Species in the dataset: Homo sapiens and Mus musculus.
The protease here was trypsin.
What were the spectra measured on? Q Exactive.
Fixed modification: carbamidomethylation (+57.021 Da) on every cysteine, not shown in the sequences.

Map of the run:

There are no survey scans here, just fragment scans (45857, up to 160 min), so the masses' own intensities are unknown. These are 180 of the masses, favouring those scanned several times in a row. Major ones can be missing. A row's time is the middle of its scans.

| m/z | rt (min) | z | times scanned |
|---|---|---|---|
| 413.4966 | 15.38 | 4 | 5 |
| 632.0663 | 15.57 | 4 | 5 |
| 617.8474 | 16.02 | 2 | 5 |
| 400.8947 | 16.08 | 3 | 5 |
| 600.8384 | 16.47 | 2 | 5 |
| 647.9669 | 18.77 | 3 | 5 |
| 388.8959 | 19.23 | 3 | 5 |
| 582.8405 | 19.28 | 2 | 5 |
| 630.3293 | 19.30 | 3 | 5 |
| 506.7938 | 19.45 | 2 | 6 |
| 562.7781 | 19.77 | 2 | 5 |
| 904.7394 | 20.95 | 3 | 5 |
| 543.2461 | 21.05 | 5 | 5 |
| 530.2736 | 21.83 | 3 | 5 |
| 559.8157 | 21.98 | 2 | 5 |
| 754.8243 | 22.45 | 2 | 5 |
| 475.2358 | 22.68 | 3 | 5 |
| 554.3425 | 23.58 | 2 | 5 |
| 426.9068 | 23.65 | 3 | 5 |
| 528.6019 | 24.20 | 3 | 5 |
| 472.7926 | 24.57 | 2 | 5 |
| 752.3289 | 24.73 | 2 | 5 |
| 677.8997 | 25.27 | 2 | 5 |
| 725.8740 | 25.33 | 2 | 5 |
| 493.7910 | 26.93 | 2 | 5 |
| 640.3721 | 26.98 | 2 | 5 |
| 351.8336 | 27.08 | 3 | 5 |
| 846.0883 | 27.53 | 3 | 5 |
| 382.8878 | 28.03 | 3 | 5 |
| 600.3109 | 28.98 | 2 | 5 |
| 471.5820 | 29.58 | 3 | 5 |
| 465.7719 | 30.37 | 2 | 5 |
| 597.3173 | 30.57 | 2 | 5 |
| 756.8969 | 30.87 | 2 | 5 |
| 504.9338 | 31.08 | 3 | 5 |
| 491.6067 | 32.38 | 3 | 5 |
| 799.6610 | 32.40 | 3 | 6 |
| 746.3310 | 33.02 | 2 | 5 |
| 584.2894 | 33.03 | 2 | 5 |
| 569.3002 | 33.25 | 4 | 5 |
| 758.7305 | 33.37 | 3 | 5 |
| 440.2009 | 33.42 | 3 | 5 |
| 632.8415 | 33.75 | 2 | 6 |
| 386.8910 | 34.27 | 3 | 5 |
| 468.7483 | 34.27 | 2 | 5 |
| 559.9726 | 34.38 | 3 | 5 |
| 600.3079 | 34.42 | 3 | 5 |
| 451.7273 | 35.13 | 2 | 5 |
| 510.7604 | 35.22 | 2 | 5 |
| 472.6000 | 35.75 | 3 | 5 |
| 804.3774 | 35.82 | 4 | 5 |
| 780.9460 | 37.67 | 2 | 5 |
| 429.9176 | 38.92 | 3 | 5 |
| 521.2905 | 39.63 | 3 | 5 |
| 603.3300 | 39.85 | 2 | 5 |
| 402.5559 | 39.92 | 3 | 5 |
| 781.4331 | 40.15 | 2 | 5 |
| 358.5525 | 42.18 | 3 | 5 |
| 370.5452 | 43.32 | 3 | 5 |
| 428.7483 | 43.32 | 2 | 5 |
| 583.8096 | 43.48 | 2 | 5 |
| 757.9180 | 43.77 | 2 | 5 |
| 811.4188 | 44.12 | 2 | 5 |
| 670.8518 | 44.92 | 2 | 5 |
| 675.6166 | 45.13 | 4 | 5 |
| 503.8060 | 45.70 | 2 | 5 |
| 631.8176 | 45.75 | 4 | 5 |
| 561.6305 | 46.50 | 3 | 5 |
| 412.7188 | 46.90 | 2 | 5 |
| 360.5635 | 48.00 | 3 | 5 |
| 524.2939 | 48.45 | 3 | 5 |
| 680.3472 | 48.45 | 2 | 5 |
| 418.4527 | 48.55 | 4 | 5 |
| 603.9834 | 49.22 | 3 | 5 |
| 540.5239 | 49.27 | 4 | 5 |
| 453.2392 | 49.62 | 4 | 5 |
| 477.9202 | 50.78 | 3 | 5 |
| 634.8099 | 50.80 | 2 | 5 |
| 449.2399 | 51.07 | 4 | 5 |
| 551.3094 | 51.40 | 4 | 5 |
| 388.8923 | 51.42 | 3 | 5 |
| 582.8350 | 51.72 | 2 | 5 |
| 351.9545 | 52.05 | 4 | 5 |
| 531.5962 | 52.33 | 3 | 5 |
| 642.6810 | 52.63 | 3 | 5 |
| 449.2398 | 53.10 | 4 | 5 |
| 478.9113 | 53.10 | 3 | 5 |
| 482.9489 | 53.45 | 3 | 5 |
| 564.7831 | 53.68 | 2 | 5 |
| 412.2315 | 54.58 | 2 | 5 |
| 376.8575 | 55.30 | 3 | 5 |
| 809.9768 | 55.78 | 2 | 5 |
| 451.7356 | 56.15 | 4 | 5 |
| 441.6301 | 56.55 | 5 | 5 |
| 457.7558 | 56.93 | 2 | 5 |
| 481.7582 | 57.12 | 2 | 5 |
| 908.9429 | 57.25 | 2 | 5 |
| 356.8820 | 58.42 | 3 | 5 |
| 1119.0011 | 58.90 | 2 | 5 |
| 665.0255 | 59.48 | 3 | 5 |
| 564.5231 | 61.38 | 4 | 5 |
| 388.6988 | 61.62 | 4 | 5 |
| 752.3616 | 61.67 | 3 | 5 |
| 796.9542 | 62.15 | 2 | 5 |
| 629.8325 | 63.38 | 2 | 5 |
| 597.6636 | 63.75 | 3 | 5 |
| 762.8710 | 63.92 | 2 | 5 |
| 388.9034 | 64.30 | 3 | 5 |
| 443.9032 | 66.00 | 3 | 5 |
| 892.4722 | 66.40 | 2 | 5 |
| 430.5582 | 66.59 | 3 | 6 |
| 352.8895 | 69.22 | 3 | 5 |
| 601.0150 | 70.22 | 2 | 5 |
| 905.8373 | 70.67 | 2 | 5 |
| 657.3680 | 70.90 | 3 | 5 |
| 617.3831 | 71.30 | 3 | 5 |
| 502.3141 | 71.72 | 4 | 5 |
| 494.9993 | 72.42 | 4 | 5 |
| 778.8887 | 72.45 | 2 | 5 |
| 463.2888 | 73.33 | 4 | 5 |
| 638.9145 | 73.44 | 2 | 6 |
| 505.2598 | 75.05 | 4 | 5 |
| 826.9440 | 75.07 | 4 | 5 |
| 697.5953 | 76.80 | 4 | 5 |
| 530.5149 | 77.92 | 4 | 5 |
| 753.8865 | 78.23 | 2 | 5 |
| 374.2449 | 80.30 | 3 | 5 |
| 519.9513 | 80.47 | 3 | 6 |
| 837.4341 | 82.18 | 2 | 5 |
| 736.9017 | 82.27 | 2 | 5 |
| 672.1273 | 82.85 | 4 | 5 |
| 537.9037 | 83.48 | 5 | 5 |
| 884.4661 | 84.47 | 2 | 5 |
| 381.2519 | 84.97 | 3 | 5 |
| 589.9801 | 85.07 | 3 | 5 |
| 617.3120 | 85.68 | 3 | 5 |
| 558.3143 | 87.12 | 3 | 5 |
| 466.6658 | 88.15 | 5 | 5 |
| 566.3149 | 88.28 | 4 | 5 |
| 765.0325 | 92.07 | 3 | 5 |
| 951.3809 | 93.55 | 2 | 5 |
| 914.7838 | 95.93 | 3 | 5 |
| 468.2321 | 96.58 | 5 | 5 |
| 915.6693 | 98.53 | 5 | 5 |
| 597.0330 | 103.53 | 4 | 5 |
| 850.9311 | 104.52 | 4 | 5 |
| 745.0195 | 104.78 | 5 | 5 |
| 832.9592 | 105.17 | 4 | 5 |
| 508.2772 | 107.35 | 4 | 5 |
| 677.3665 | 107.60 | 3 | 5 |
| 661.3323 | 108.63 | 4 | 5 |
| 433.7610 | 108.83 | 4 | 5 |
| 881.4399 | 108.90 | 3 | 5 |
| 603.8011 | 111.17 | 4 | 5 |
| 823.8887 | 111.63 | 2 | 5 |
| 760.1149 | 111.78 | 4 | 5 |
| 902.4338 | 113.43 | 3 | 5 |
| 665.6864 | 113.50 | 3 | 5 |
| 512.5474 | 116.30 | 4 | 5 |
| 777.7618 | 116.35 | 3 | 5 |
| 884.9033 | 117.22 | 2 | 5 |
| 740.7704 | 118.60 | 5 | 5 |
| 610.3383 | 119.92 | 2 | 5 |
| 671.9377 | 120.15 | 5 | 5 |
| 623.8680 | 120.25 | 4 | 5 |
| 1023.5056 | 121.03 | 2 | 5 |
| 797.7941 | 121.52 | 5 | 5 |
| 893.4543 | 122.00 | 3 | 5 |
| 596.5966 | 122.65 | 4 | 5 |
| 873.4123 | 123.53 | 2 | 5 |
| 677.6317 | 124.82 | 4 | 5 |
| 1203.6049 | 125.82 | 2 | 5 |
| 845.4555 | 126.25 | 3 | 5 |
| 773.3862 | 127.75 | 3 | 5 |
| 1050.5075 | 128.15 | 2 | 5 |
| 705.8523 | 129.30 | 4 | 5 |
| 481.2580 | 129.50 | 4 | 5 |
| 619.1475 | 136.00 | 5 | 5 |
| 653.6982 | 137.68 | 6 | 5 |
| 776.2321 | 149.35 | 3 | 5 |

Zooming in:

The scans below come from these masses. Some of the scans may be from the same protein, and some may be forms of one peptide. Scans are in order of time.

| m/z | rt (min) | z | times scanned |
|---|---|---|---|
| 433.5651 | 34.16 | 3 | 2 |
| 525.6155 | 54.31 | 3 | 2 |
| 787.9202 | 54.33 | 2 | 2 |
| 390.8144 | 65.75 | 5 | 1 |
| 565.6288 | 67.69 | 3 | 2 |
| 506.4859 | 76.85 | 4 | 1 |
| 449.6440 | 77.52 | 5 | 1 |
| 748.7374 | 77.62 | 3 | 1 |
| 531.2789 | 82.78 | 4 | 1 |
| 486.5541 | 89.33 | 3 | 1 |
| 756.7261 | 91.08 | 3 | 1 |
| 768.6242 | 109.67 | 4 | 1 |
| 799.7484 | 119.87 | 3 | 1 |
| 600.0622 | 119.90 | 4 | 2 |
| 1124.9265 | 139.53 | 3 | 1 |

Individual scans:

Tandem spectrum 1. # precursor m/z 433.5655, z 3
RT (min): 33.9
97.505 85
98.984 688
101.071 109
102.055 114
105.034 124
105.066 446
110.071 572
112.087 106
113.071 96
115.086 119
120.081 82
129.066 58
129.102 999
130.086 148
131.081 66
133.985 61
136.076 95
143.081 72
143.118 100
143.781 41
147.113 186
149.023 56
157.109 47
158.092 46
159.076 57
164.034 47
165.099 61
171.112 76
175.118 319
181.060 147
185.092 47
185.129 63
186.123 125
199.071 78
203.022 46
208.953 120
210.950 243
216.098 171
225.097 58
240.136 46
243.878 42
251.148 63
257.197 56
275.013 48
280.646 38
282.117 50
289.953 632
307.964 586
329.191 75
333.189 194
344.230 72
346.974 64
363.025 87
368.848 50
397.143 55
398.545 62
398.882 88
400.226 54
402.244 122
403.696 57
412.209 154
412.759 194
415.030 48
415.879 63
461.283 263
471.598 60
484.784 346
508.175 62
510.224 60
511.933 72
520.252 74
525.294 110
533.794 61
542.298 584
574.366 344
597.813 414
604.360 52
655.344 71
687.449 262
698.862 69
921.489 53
Match: SQDGSHLLKSAR, very strong, 99%
Protein: Branched-chain alpha-ketoacid dehydrogenase kinase (BCKDK, O14874)
Annotation:
- 175.118: y1
- 333.189: y3
- 461.283: y4
- 574.366: y5
- 687.449: y6
- 344.230: y6++
- 412.759: y7++
- 484.784: y9++
- 542.298: y10++
- 216.098: b2
- 157.109: y1-H2O
- 158.092: y1-NH3
- 597.813: y11-NH3++
- 199.071: b2-NH3
- 282.117: int. GSH
- 397.143: int. DGSH
- 101.071: imm Q
- 110.071: imm H
- 112.087: imm R-NH3

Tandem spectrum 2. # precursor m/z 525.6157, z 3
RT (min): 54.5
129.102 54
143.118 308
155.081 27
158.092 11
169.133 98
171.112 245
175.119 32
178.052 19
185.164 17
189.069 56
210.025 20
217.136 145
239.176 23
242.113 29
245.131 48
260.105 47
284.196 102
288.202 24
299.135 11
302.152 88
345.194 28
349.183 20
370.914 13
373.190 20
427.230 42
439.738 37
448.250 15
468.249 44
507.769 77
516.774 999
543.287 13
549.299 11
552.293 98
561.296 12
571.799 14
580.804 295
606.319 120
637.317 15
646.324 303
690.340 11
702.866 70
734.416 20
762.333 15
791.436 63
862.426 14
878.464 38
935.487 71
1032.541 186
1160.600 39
Match: AVIMGAPGSGKGTVSSR, very strong, 99%
Protein: GTP:AMP phosphotransferase AK3, mitochondrial (AK3, Q9UIJ7)
Annotation:
- 175.119: y1
- 349.183: y3
- 448.250: y4
- 549.299: y5
- 606.319: y6
- 734.416: y7
- 791.436: y8
- 878.464: y9
- 439.738: y9++
- 935.487: y10
- 468.249: y10++
- 1032.541: y11
- 516.774: y11++
- 552.293: y12++
- 1160.600: y13
- 580.804: y13++
- 646.324: y14++
- 702.866: y15++
- 171.112: b2
- 284.196: b3
- 158.092: y1-NH3
- 507.769: y11-H2O++
- 571.799: y13-H2O++
- 637.317: y14-H2O++
- 143.118: a2
- 155.081: int. PG
- 189.069: int. MG
- 217.136: int. IM-CO
- 242.113: int. PGS
- 245.131: int. IM
- 260.105: int. MGA
- 299.135: int. PGSG
- 302.152: int. IMG
- 373.190: int. IMGA
- 427.230: int. PGSGK

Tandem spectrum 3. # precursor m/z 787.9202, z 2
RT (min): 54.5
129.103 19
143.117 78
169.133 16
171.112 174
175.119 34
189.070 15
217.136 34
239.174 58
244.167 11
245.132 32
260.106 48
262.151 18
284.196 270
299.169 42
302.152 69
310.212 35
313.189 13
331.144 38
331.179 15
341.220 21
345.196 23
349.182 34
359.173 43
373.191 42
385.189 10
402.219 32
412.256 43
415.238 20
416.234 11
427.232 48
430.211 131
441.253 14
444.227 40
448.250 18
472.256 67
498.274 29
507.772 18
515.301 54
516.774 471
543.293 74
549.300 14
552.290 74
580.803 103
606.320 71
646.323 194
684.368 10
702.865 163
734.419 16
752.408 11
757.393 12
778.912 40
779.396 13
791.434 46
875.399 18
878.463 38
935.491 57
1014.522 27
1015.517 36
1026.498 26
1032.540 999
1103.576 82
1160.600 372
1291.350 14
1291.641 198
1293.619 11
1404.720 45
Same neutral mass as scan 2, at another charge and at about the same time. Recurring here: that scan's y10, y11, y11++, y12++, y13, y13++, y14++ and y15++.
Match: AVIMGAPGSGKGTVSSR, very strong, 99%
Protein: GTP:AMP phosphotransferase AK3, mitochondrial (AK3, Q9UIJ7)
Annotation:
- 175.119: y1
- 262.151: y2
- 349.182: y3
- 448.250: y4
- 549.300: y5
- 606.320: y6
- 734.419: y7
- 791.434: y8
- 878.463: y9
- 935.491: y10
- 1032.540: y11
- 516.774: y11++
- 1103.576: y12
- 552.290: y12++
- 1160.600: y13
- 580.803: y13++
- 1291.641: y14
- 646.323: y14++
- 1404.720: y15
- 702.865: y15++
- 171.112: b2
- 284.196: b3
- 415.238: b4
- 472.256: b5
- 543.293: b6
- 1014.522: y11-H2O
- 1015.517: y11-NH3
- 507.772: y11-H2O++
- 143.117: a2
- 515.301: a6
- 778.912: precursor-H2O++
- 189.070: int. MG
- 217.136: int. IM-CO
- 245.132: int. IM
- 260.106: int. MGA
- 302.152: int. IMG
- 373.191: int. IMGA
- 427.232: int. PGSGK

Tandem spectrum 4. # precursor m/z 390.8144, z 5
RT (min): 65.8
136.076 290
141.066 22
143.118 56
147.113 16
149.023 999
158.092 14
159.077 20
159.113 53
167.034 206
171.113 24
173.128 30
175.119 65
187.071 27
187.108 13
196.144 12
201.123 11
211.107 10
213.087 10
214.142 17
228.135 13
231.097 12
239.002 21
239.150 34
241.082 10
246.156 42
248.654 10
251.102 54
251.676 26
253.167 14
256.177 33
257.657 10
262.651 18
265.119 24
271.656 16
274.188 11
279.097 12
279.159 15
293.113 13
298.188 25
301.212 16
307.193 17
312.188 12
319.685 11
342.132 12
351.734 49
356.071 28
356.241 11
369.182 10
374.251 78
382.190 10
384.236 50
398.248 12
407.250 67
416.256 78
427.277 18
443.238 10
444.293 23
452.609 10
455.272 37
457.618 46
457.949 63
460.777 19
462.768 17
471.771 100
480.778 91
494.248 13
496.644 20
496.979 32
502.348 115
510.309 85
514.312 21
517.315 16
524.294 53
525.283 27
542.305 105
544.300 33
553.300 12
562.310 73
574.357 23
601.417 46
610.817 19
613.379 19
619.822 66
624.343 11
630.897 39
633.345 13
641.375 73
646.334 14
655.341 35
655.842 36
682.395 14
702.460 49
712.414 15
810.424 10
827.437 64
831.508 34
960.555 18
Match: VRQASVADYEETVKKAR, very strong, 99%
Protein: Alpha-aminoadipic semialdehyde dehydrogenase (ALDH7A1, P49419)
Annotation:
- 175.119: y1
- 246.156: y2
- 374.251: y3
- 502.348: y4
- 251.676: y4++
- 601.417: y5
- 301.212: y5++
- 702.460: y6
- 351.734: y6++
- 831.508: y7
- 416.256: y7++
- 960.555: y8
- 480.778: y8++
- 562.310: y9++
- 619.822: y10++
- 655.341: y11++
- 256.177: b2
- 384.236: b3
- 455.272: b4
- 542.305: b5
- 271.656: b5++
- 641.375: b6
- 712.414: b7
- 827.437: b8
- 158.092: y1-NH3
- 407.250: y7-H2O++
- 471.771: y8-H2O++
- 553.300: y9-H2O++
- 610.817: y10-H2O++
- 646.334: y11-H2O++
- 239.150: b2-NH3
- 524.294: b5-H2O
- 525.283: b5-NH3
- 262.651: b5-H2O++
- 624.343: b6-NH3
- 312.188: b6-H2O++
- 356.241: a3
- 427.277: a4
- 514.312: a5
- 613.379: a6
- 141.066: int. AS-H2O
- 143.118: int. VA-CO
- 159.077: int. AS
- 159.113: int. SV-CO
- 171.113: int. VA
- 173.128: int. TV-CO
- 187.071: int. AD
- 187.108: int. SV
- 201.123: int. TV
- 213.087: int. ET-H2O
- 231.097: int. ET
- 251.102: int. DY-CO
- 265.119: int. YE-CO
- 279.097: int. DY
- 293.113: int. YE
- 443.238: int. RQAS
- 136.076: imm Y
- 655.842: y11++ isotope

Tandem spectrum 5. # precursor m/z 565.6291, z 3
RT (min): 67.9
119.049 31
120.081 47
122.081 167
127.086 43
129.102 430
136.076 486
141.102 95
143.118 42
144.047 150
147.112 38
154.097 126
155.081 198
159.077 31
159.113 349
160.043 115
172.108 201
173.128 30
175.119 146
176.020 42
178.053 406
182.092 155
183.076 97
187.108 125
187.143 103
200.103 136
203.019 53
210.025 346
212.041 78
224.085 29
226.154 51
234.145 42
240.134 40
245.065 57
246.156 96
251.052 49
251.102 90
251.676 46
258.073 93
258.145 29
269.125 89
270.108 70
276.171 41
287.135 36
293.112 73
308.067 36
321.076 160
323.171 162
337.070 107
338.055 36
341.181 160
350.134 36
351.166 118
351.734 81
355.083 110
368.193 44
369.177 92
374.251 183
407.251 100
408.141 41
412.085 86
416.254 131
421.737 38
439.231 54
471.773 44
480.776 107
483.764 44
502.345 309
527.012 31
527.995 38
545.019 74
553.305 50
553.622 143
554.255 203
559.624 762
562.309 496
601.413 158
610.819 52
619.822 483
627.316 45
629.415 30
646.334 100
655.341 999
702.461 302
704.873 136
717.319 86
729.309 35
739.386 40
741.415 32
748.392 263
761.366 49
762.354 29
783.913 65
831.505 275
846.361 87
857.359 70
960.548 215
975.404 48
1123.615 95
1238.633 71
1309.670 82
Relative to scan 4, the neutral mass is about 255.17 Da lighter. Shared peaks include that scan's y6++, y7, y7++, y8, y8++, y9++, y10++ and y11++. Moved by the same mass: scan 4's b4 to 200.103 (b2 here), b5 to 287.135 (b3 here).
Match: QASVADYEETVKKAR, very strong, 99%
Protein: Alpha-aminoadipic semialdehyde dehydrogenase (ALDH7A1, P49419)
Annotation:
- 175.119: y1
- 246.156: y2
- 374.251: y3
- 502.345: y4
- 251.676: y4++
- 601.413: y5
- 702.461: y6
- 351.734: y6++
- 831.505: y7
- 416.254: y7++
- 960.548: y8
- 480.776: y8++
- 1123.615: y9
- 562.309: y9++
- 1238.633: y10
- 619.822: y10++
- 1309.670: y11
- 655.341: y11++
- 704.873: y12++
- 748.392: y13++
- 783.913: y14++
- 200.103: b2
- 287.135: b3
- 407.251: y7-H2O++
- 471.773: y8-H2O++
- 553.305: y9-H2O++
- 610.819: y10-H2O++
- 646.334: y11-H2O++
- 739.386: y13-H2O++
- 182.092: b2-H2O
- 183.076: b2-NH3
- 269.125: b3-H2O
- 270.108: b3-NH3
- 368.193: b4-H2O
- 369.177: b4-NH3
- 439.231: b5-H2O
- 554.255: b6-H2O
- 717.319: b7-H2O
- 846.361: b8-H2O
- 975.404: b9-H2O
- 172.108: a2
- 559.624: precursor-H2O+++
- 159.077: int. AS
- 159.113: int. SV-CO
- 187.108: int. SV
- 240.134: int. ASV-H2O
- 258.145: int. ASV
- 293.112: int. YE
- 350.134: int. ADY
- 408.141: int. DYE
- 136.076: imm Y

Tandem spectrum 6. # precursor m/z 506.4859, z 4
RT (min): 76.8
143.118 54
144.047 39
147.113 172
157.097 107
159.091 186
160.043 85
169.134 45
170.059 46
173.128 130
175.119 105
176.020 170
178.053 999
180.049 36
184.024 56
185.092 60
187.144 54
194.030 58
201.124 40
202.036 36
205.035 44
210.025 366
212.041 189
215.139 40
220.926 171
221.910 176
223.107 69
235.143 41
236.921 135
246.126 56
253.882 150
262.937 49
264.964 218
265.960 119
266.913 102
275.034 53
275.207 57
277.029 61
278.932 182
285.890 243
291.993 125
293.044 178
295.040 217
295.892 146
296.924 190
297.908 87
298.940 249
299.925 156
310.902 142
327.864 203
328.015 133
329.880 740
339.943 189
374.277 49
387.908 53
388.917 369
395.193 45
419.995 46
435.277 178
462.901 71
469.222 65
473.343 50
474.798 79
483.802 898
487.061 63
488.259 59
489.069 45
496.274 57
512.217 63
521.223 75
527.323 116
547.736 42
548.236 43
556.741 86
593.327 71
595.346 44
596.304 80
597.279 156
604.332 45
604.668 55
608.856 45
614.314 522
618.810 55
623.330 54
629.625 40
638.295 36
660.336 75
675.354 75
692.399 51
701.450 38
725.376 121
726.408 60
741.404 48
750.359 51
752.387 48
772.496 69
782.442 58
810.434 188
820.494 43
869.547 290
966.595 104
Match: HTGGGRESGSDAWKQYMR, strong, 90%
Protein: Alpha-aminoadipic semialdehyde dehydrogenase (ALDH7A1, P49419)
Annotation:
- 175.119: y1
- 469.222: y3
- 597.279: y4
- 725.376: y5
- 521.223: b11++
- 556.741: b12++
- 512.217: b11-H2O++
- 547.736: b12-H2O++
- 159.091: imm W
- 548.236: b12-H2O++ isotope
Likely also present: KLEEGGPVYSPPAEVVVKK, charge 4, m/z 507.29; its peaks: y1 147.113, y2 275.207, y3 374.277, y4 473.343, b6 614.314, y7 772.496, b8 810.434, y8 869.547, y9 966.595

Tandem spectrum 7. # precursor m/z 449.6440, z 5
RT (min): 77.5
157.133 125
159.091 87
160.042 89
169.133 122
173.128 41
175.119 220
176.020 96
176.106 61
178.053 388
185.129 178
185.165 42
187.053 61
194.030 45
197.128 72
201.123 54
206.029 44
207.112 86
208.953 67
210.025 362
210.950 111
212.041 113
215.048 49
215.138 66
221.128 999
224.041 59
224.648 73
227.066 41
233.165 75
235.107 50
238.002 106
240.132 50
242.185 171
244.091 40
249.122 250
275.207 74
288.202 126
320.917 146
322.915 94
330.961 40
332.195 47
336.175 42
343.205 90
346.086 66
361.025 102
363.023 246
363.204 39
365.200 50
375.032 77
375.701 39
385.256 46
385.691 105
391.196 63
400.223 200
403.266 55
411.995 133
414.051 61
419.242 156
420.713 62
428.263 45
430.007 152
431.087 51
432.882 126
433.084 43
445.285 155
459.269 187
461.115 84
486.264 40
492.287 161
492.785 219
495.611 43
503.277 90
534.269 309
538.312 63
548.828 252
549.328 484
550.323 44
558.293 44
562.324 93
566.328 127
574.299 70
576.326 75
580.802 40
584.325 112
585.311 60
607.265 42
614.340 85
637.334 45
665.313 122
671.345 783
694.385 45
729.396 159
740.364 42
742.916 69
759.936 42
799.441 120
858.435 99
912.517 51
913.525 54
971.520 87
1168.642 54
Match: LKAYEDQTKPVLEYYQKK, strong, 90%
Protein: GTP:AMP phosphotransferase AK3, mitochondrial (AK3, Q9UIJ7)
Annotation:
- 275.207: y2
- 403.266: y3
- 566.328: y4
- 729.396: y5
- 365.200: y5++
- 858.435: y6
- 971.520: y7
- 486.264: y7++
- 584.325: y9++
- 242.185: b2
- 637.334: b11++
- 385.256: y3-H2O
- 420.713: y6-H2O++

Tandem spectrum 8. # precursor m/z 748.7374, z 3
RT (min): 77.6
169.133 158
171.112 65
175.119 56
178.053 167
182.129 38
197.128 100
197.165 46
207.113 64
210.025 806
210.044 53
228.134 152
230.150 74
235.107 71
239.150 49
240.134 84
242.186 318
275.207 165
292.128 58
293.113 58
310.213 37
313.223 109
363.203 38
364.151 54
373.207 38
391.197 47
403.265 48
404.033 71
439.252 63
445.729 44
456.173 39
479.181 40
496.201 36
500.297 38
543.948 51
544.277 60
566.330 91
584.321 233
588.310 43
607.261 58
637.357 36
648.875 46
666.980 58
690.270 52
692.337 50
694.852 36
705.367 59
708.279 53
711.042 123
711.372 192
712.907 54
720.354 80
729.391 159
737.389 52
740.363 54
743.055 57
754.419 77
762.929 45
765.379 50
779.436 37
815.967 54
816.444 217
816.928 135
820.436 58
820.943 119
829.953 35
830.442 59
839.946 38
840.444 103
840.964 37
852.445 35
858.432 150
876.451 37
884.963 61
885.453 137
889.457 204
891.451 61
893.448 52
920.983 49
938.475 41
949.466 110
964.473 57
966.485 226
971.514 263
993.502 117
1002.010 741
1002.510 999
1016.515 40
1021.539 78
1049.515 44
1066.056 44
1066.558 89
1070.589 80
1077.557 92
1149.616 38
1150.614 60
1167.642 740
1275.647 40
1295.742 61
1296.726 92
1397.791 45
Same neutral mass as scan 7, in a different charge state and at about the same time. Recurring here: that scan's b2, y2, y3, y4, y5, y6, y7 and y9++.
Match: LKAYEDQTKPVLEYYQKK, very strong, 99%
Protein: GTP:AMP phosphotransferase AK3, mitochondrial (AK3, Q9UIJ7)
Annotation:
- 275.207: y2
- 403.265: y3
- 566.330: y4
- 729.391: y5
- 858.432: y6
- 971.514: y7
- 1070.589: y8
- 1167.642: y9
- 584.321: y9++
- 1295.742: y10
- 762.929: y12++
- 820.436: y13++
- 884.963: y14++
- 966.485: y15++
- 1002.010: y16++
- 1066.056: y17++
- 711.042: y17+++
- 242.186: b2
- 313.223: b3
- 720.354: b6
- 949.466: b8
- 1077.557: b9
- 839.946: b14++
- 1149.616: y9-H2O
- 1150.614: y9-NH3
- 754.419: y12-NH3++
- 876.451: y14-NH3++
- 993.502: y16-NH3++
- 588.310: b5-NH3
- 743.055: precursor-NH3+++
- 310.213: int. PVL
- 363.203: int. KAY
- 364.151: int. AYE
- 439.252: int. PVLE
- 456.173: int. EYY
- 765.379: int. PVLEYY
- 711.372: y17+++ isotope
- 1002.510: y16++ isotope
- 1066.558: y17++ isotope

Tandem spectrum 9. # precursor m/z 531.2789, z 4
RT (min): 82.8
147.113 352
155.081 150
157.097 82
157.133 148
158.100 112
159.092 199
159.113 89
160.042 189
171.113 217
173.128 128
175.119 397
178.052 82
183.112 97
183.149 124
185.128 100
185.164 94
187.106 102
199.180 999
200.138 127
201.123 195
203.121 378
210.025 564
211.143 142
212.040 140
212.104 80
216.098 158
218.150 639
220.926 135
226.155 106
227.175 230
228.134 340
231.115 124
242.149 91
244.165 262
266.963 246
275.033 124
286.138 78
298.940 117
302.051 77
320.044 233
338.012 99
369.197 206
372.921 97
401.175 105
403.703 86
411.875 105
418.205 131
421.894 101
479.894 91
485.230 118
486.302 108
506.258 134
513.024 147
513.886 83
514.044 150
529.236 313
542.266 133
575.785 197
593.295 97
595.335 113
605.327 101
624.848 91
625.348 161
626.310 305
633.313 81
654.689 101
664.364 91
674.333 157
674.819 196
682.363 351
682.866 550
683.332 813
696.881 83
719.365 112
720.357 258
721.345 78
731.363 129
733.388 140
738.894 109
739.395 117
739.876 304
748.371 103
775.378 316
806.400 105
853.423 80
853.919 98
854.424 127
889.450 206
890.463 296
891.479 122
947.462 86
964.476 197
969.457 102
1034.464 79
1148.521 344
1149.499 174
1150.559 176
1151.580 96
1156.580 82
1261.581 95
Match: unidentified

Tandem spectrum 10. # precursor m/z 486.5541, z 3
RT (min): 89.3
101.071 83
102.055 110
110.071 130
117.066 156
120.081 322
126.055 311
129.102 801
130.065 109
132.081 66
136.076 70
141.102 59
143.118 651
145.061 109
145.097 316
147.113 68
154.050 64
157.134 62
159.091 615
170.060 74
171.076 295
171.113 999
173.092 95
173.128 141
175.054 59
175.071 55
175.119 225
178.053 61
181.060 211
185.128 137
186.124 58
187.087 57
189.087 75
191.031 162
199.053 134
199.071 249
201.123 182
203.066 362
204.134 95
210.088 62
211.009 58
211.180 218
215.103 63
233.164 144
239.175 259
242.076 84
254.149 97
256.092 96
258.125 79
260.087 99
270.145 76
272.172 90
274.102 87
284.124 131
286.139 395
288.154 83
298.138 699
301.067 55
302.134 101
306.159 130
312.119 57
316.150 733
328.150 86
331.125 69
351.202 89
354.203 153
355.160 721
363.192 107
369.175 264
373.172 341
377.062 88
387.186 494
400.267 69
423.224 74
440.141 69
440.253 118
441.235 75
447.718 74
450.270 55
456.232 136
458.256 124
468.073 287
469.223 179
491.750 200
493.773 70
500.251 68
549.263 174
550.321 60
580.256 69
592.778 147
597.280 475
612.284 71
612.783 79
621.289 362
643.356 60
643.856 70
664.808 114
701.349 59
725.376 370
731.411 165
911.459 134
Relative to scan 6, the neutral mass is about 565.27 Da lighter. The peaks in common include scan 6's y1, y3, y4 and y5.
Match: ESGSDAWKQYMR, very strong, 99%
Protein: Alpha-aminoadipic semialdehyde dehydrogenase (ALDH7A1, P49419)
Annotation:
- 175.119: y1
- 306.159: y2
- 469.223: y3
- 597.280: y4
- 725.376: y5
- 363.192: y5++
- 911.459: y6
- 456.232: y6++
- 491.750: y7++
- 549.263: y8++
- 592.778: y9++
- 621.289: y10++
- 664.808: y11++
- 274.102: b3
- 580.256: y4-NH3
- 447.718: y6-NH3++
- 612.284: y10-H2O++
- 612.783: y10-NH3++
- 199.071: b2-H2O
- 256.092: b3-H2O
- 102.055: a1
- 189.087: a2
- 242.076: int. GSD-H2O
- 260.087: int. GSD
- 331.125: int. GSDA
- 101.071: imm Q
- 136.076: imm Y
- 159.091: imm W

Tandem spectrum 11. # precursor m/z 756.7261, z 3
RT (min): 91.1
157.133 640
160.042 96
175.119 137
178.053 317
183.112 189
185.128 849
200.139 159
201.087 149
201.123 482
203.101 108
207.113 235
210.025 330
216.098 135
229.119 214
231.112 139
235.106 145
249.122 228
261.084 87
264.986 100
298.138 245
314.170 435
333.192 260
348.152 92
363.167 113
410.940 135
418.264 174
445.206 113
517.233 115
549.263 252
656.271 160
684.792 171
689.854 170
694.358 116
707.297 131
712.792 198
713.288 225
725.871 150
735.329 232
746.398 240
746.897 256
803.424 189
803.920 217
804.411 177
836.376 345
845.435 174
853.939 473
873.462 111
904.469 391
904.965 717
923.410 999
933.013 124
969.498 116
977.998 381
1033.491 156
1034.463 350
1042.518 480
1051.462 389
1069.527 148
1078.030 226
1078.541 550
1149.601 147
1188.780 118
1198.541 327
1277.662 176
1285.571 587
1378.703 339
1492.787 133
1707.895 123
Match: IAEFTTNLTEEEEKSKSLAK, very strong, 99%
Protein: Myosin-9 (MYH9, P35579)
Annotation:
- 418.264: y4
- 1277.662: y11
- 1378.703: y12
- 689.854: y12++
- 746.398: y13++
- 803.424: y14++
- 853.939: y15++
- 904.469: y16++
- 977.998: y17++
- 1042.518: y18++
- 1078.030: y19++
- 185.128: b2
- 314.170: b3
- 200.139: y2-H2O
- 201.123: y2-NH3
- 845.435: y15-NH3++
- 1069.527: y19-NH3++
- 157.133: a2
- 348.152: int. AEF
- 746.897: y13++ isotope
- 803.920: y14++ isotope
- 904.965: y16++ isotope
- 1078.541: y19++ isotope
Likely also present: EVSFQSTGESEWK, charge 2, m/z 757.34; its peaks: b2 229.119, y2 333.192, y4 549.263, y6 735.329, b8 836.376, y8 923.410, y9 1051.462, y10 1198.541, y11 1285.571

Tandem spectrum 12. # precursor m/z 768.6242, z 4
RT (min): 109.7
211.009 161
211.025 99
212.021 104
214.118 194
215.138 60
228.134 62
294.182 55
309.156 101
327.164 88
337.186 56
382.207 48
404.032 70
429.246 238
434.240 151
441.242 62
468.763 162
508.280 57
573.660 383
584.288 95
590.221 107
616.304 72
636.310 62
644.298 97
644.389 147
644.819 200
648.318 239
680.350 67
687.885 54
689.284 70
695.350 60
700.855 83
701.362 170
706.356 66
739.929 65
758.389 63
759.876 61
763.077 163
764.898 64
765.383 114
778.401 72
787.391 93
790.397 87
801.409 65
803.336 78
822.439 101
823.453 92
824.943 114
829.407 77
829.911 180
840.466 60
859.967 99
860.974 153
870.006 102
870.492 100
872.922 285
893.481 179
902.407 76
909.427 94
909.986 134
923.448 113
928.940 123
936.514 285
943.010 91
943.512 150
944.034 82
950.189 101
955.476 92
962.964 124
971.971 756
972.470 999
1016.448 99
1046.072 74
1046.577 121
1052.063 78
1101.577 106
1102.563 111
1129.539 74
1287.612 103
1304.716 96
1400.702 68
Match: GSDCGIVNVNIPTSGAEIGGAFGGEKHTGGGR, strong, 90%
Protein: Alpha-aminoadipic semialdehyde dehydrogenase (ALDH7A1, P49419)
Annotation:
- 584.288: y6
- 955.476: y10
- 1287.612: y14
- 1400.702: y15
- 700.855: y15++
- 765.383: y16++
- 829.407: y18++
- 872.922: y19++
- 923.448: y20++
- 971.971: y21++
- 648.318: y21+++
- 590.221: b6
- 689.284: b7
- 803.336: b8
- 902.407: b9
- 1016.448: b10
- 1129.539: b11
- 909.427: b28+++
- 695.350: y7-NH3
- 962.964: y21-H2O++
- 228.134: int. IGG
- 972.470: y21++ isotope

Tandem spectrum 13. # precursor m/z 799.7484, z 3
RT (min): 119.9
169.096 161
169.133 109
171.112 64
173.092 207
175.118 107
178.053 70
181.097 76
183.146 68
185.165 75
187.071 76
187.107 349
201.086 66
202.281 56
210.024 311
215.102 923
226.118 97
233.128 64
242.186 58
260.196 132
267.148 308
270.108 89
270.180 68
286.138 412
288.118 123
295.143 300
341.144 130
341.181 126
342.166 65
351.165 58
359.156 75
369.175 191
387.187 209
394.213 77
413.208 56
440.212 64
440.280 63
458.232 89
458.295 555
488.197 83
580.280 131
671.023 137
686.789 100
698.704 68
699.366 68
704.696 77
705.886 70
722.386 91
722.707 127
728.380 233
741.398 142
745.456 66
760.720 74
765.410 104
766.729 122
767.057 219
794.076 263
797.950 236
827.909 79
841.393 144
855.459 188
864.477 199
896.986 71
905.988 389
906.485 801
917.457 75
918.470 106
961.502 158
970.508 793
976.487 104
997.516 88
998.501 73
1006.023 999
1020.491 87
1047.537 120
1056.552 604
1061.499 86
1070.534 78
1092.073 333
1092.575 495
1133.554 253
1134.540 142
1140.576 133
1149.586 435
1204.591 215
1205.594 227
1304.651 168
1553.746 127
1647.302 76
Match: VDATAETDLAKRFDVSGYPTLK, very strong, 99%
Protein: Protein disulfide-isomerase A4 (PDIA4, P13667)
Annotation:
- 260.196: y2
- 458.295: y4
- 765.410: y7
- 864.477: y8
- 705.886: y12++
- 741.398: y13++
- 797.950: y14++
- 855.459: y15++
- 905.988: y16++
- 970.508: y17++
- 1006.023: y18++
- 1056.552: y19++
- 704.696: y19+++
- 1092.073: y20++
- 728.380: y20+++
- 1149.586: y21++
- 215.102: b2
- 286.138: b3
- 387.187: b4
- 242.186: y2-H2O
- 440.280: y4-H2O
- 961.502: y9-H2O
- 896.986: y16-H2O++
- 997.516: y18-NH3++
- 1047.537: y19-H2O++
- 1140.576: y21-H2O++
- 369.175: b4-H2O
- 440.212: b5-H2O
- 187.107: a2
- 794.076: precursor-NH3+++
- 173.092: int. AT
- 187.071: int. DA
- 201.086: int. AE
- 270.108: int. DAT-H2O
- 288.118: int. DAT
- 359.156: int. DATA
- 906.485: y16++ isotope
- 1092.575: y20++ isotope

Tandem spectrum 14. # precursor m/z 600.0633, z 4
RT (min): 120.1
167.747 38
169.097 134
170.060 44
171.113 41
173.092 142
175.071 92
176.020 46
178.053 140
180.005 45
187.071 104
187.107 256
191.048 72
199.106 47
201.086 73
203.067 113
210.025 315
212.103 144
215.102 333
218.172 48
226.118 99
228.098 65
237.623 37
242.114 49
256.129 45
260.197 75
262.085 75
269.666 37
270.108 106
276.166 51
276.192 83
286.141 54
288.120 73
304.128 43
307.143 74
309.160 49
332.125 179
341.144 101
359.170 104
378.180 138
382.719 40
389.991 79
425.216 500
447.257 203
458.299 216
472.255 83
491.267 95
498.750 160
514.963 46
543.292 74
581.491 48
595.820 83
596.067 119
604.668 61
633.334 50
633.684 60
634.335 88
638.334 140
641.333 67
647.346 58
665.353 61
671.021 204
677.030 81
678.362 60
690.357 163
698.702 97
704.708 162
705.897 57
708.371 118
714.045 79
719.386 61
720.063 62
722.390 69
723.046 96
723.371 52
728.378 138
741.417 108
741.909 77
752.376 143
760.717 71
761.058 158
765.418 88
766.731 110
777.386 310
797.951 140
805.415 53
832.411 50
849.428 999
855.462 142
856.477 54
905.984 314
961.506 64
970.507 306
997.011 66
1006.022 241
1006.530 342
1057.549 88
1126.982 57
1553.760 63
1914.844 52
The same neutral mass as scan 13, in a different charge state and at about the same time. Recurring here: scan 13's y12++, y14++, y15++, y16++, y17++, y18++, y19+++ and y20+++.
Match: VDATAETDLAKRFDVSGYPTLK, very strong, 99%
Protein: Protein disulfide-isomerase A4 (PDIA4, P13667)
Annotation:
- 260.197: y2
- 458.299: y4
- 765.418: y7
- 705.897: y12++
- 741.417: y13++
- 797.951: y14++
- 855.462: y15++
- 905.984: y16++
- 970.507: y17++
- 647.346: y17+++
- 1006.022: y18++
- 671.021: y18+++
- 704.708: y19+++
- 728.378: y20+++
- 766.731: y21+++
- 215.102: b2
- 286.141: b3
- 961.506: y9-H2O
- 633.334: y11-NH3++
- 997.011: y18-H2O++
- 187.107: a2
- 270.108: int. DAT-H2O
- 288.120: int. DAT
- 1006.530: y18++ isotope

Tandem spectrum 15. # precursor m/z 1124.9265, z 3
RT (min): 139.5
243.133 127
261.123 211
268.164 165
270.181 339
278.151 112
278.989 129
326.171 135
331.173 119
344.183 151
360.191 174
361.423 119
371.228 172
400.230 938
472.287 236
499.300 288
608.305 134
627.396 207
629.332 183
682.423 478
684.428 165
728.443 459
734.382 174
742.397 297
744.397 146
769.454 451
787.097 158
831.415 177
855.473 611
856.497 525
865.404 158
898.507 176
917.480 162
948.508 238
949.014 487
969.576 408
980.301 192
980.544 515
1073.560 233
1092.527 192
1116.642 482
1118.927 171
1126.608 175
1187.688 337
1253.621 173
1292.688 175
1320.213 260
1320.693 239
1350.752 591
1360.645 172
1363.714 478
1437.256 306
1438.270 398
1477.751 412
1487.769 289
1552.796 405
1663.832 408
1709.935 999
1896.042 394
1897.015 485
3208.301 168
Match: GVLETFSGTETNKIWPYVYAFLQTKVPQR, very strong, 99%
Protein: GTP:AMP phosphotransferase AK3, mitochondrial (AK3, Q9UIJ7)
Annotation:
- 400.230: y3
- 499.300: y4
- 627.396: y5
- 728.443: y6
- 856.497: y7
- 969.576: y8
- 1116.642: y9
- 1187.688: y10
- 1350.752: y11
- 1709.935: y14
- 855.473: y14++
- 1896.042: y15
- 948.508: y15++
- 1320.213: y22++
- 1363.714: y23++
- 1437.256: y24++
- 1487.769: y25++
- 270.181: b3
- 734.382: b7
- 1477.751: b14
- 1663.832: b15
- 629.332: b6-H2O
- 1118.927: precursor-H2O+++
- 243.133: int. LE
- 261.123: int. PY
- 326.171: int. LET-H2O
- 344.183: int. LET
- 360.191: int. PYV
- 949.014: y15++ isotope

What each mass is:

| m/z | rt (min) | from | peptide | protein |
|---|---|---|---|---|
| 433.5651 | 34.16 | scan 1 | SQDGSHLLKSAR | BCKDK |
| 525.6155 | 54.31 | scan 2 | AVIMGAPGSGKGTVSSR | AK3 |
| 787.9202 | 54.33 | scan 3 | AVIMGAPGSGKGTVSSR | AK3 |
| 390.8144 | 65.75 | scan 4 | VRQASVADYEETVKKAR | ALDH7A1 |
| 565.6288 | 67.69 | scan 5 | QASVADYEETVKKAR | ALDH7A1 |
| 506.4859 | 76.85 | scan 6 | HTGGGRESGSDAWKQYMR | ALDH7A1 |
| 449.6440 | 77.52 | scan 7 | LKAYEDQTKPVLEYYQKK | AK3 |
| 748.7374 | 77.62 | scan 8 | LKAYEDQTKPVLEYYQKK | AK3 |
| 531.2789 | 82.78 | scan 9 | unlabelled | - |
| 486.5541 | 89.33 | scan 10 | ESGSDAWKQYMR | ALDH7A1 |
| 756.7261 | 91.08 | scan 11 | IAEFTTNLTEEEEKSKSLAK | MYH9 |
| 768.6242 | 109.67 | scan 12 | GSDCGIVNVNIPTSGAEIGGAFGGEKHTGGGR | ALDH7A1 |
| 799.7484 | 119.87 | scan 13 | VDATAETDLAKRFDVSGYPTLK | PDIA4 |
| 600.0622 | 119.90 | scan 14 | VDATAETDLAKRFDVSGYPTLK | PDIA4 |
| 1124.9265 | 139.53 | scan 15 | GVLETFSGTETNKIWPYVYAFLQTKVPQR | AK3 |

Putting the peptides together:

- Scans 2, 3, 7, 8 and 15: 3 peptides of GTP:AMP phosphotransferase AK3, mitochondrial (AK3, Q9UIJ7). These scans cover residues 10-26 and 173-219 of its 227 residues.
- Scans 4, 5, 6, 10 and 12: 5 peptides of Alpha-aminoadipic semialdehyde dehydrogenase (ALDH7A1, P49419). These scans cover residues 80-96 and 475-518 of its 539 residues.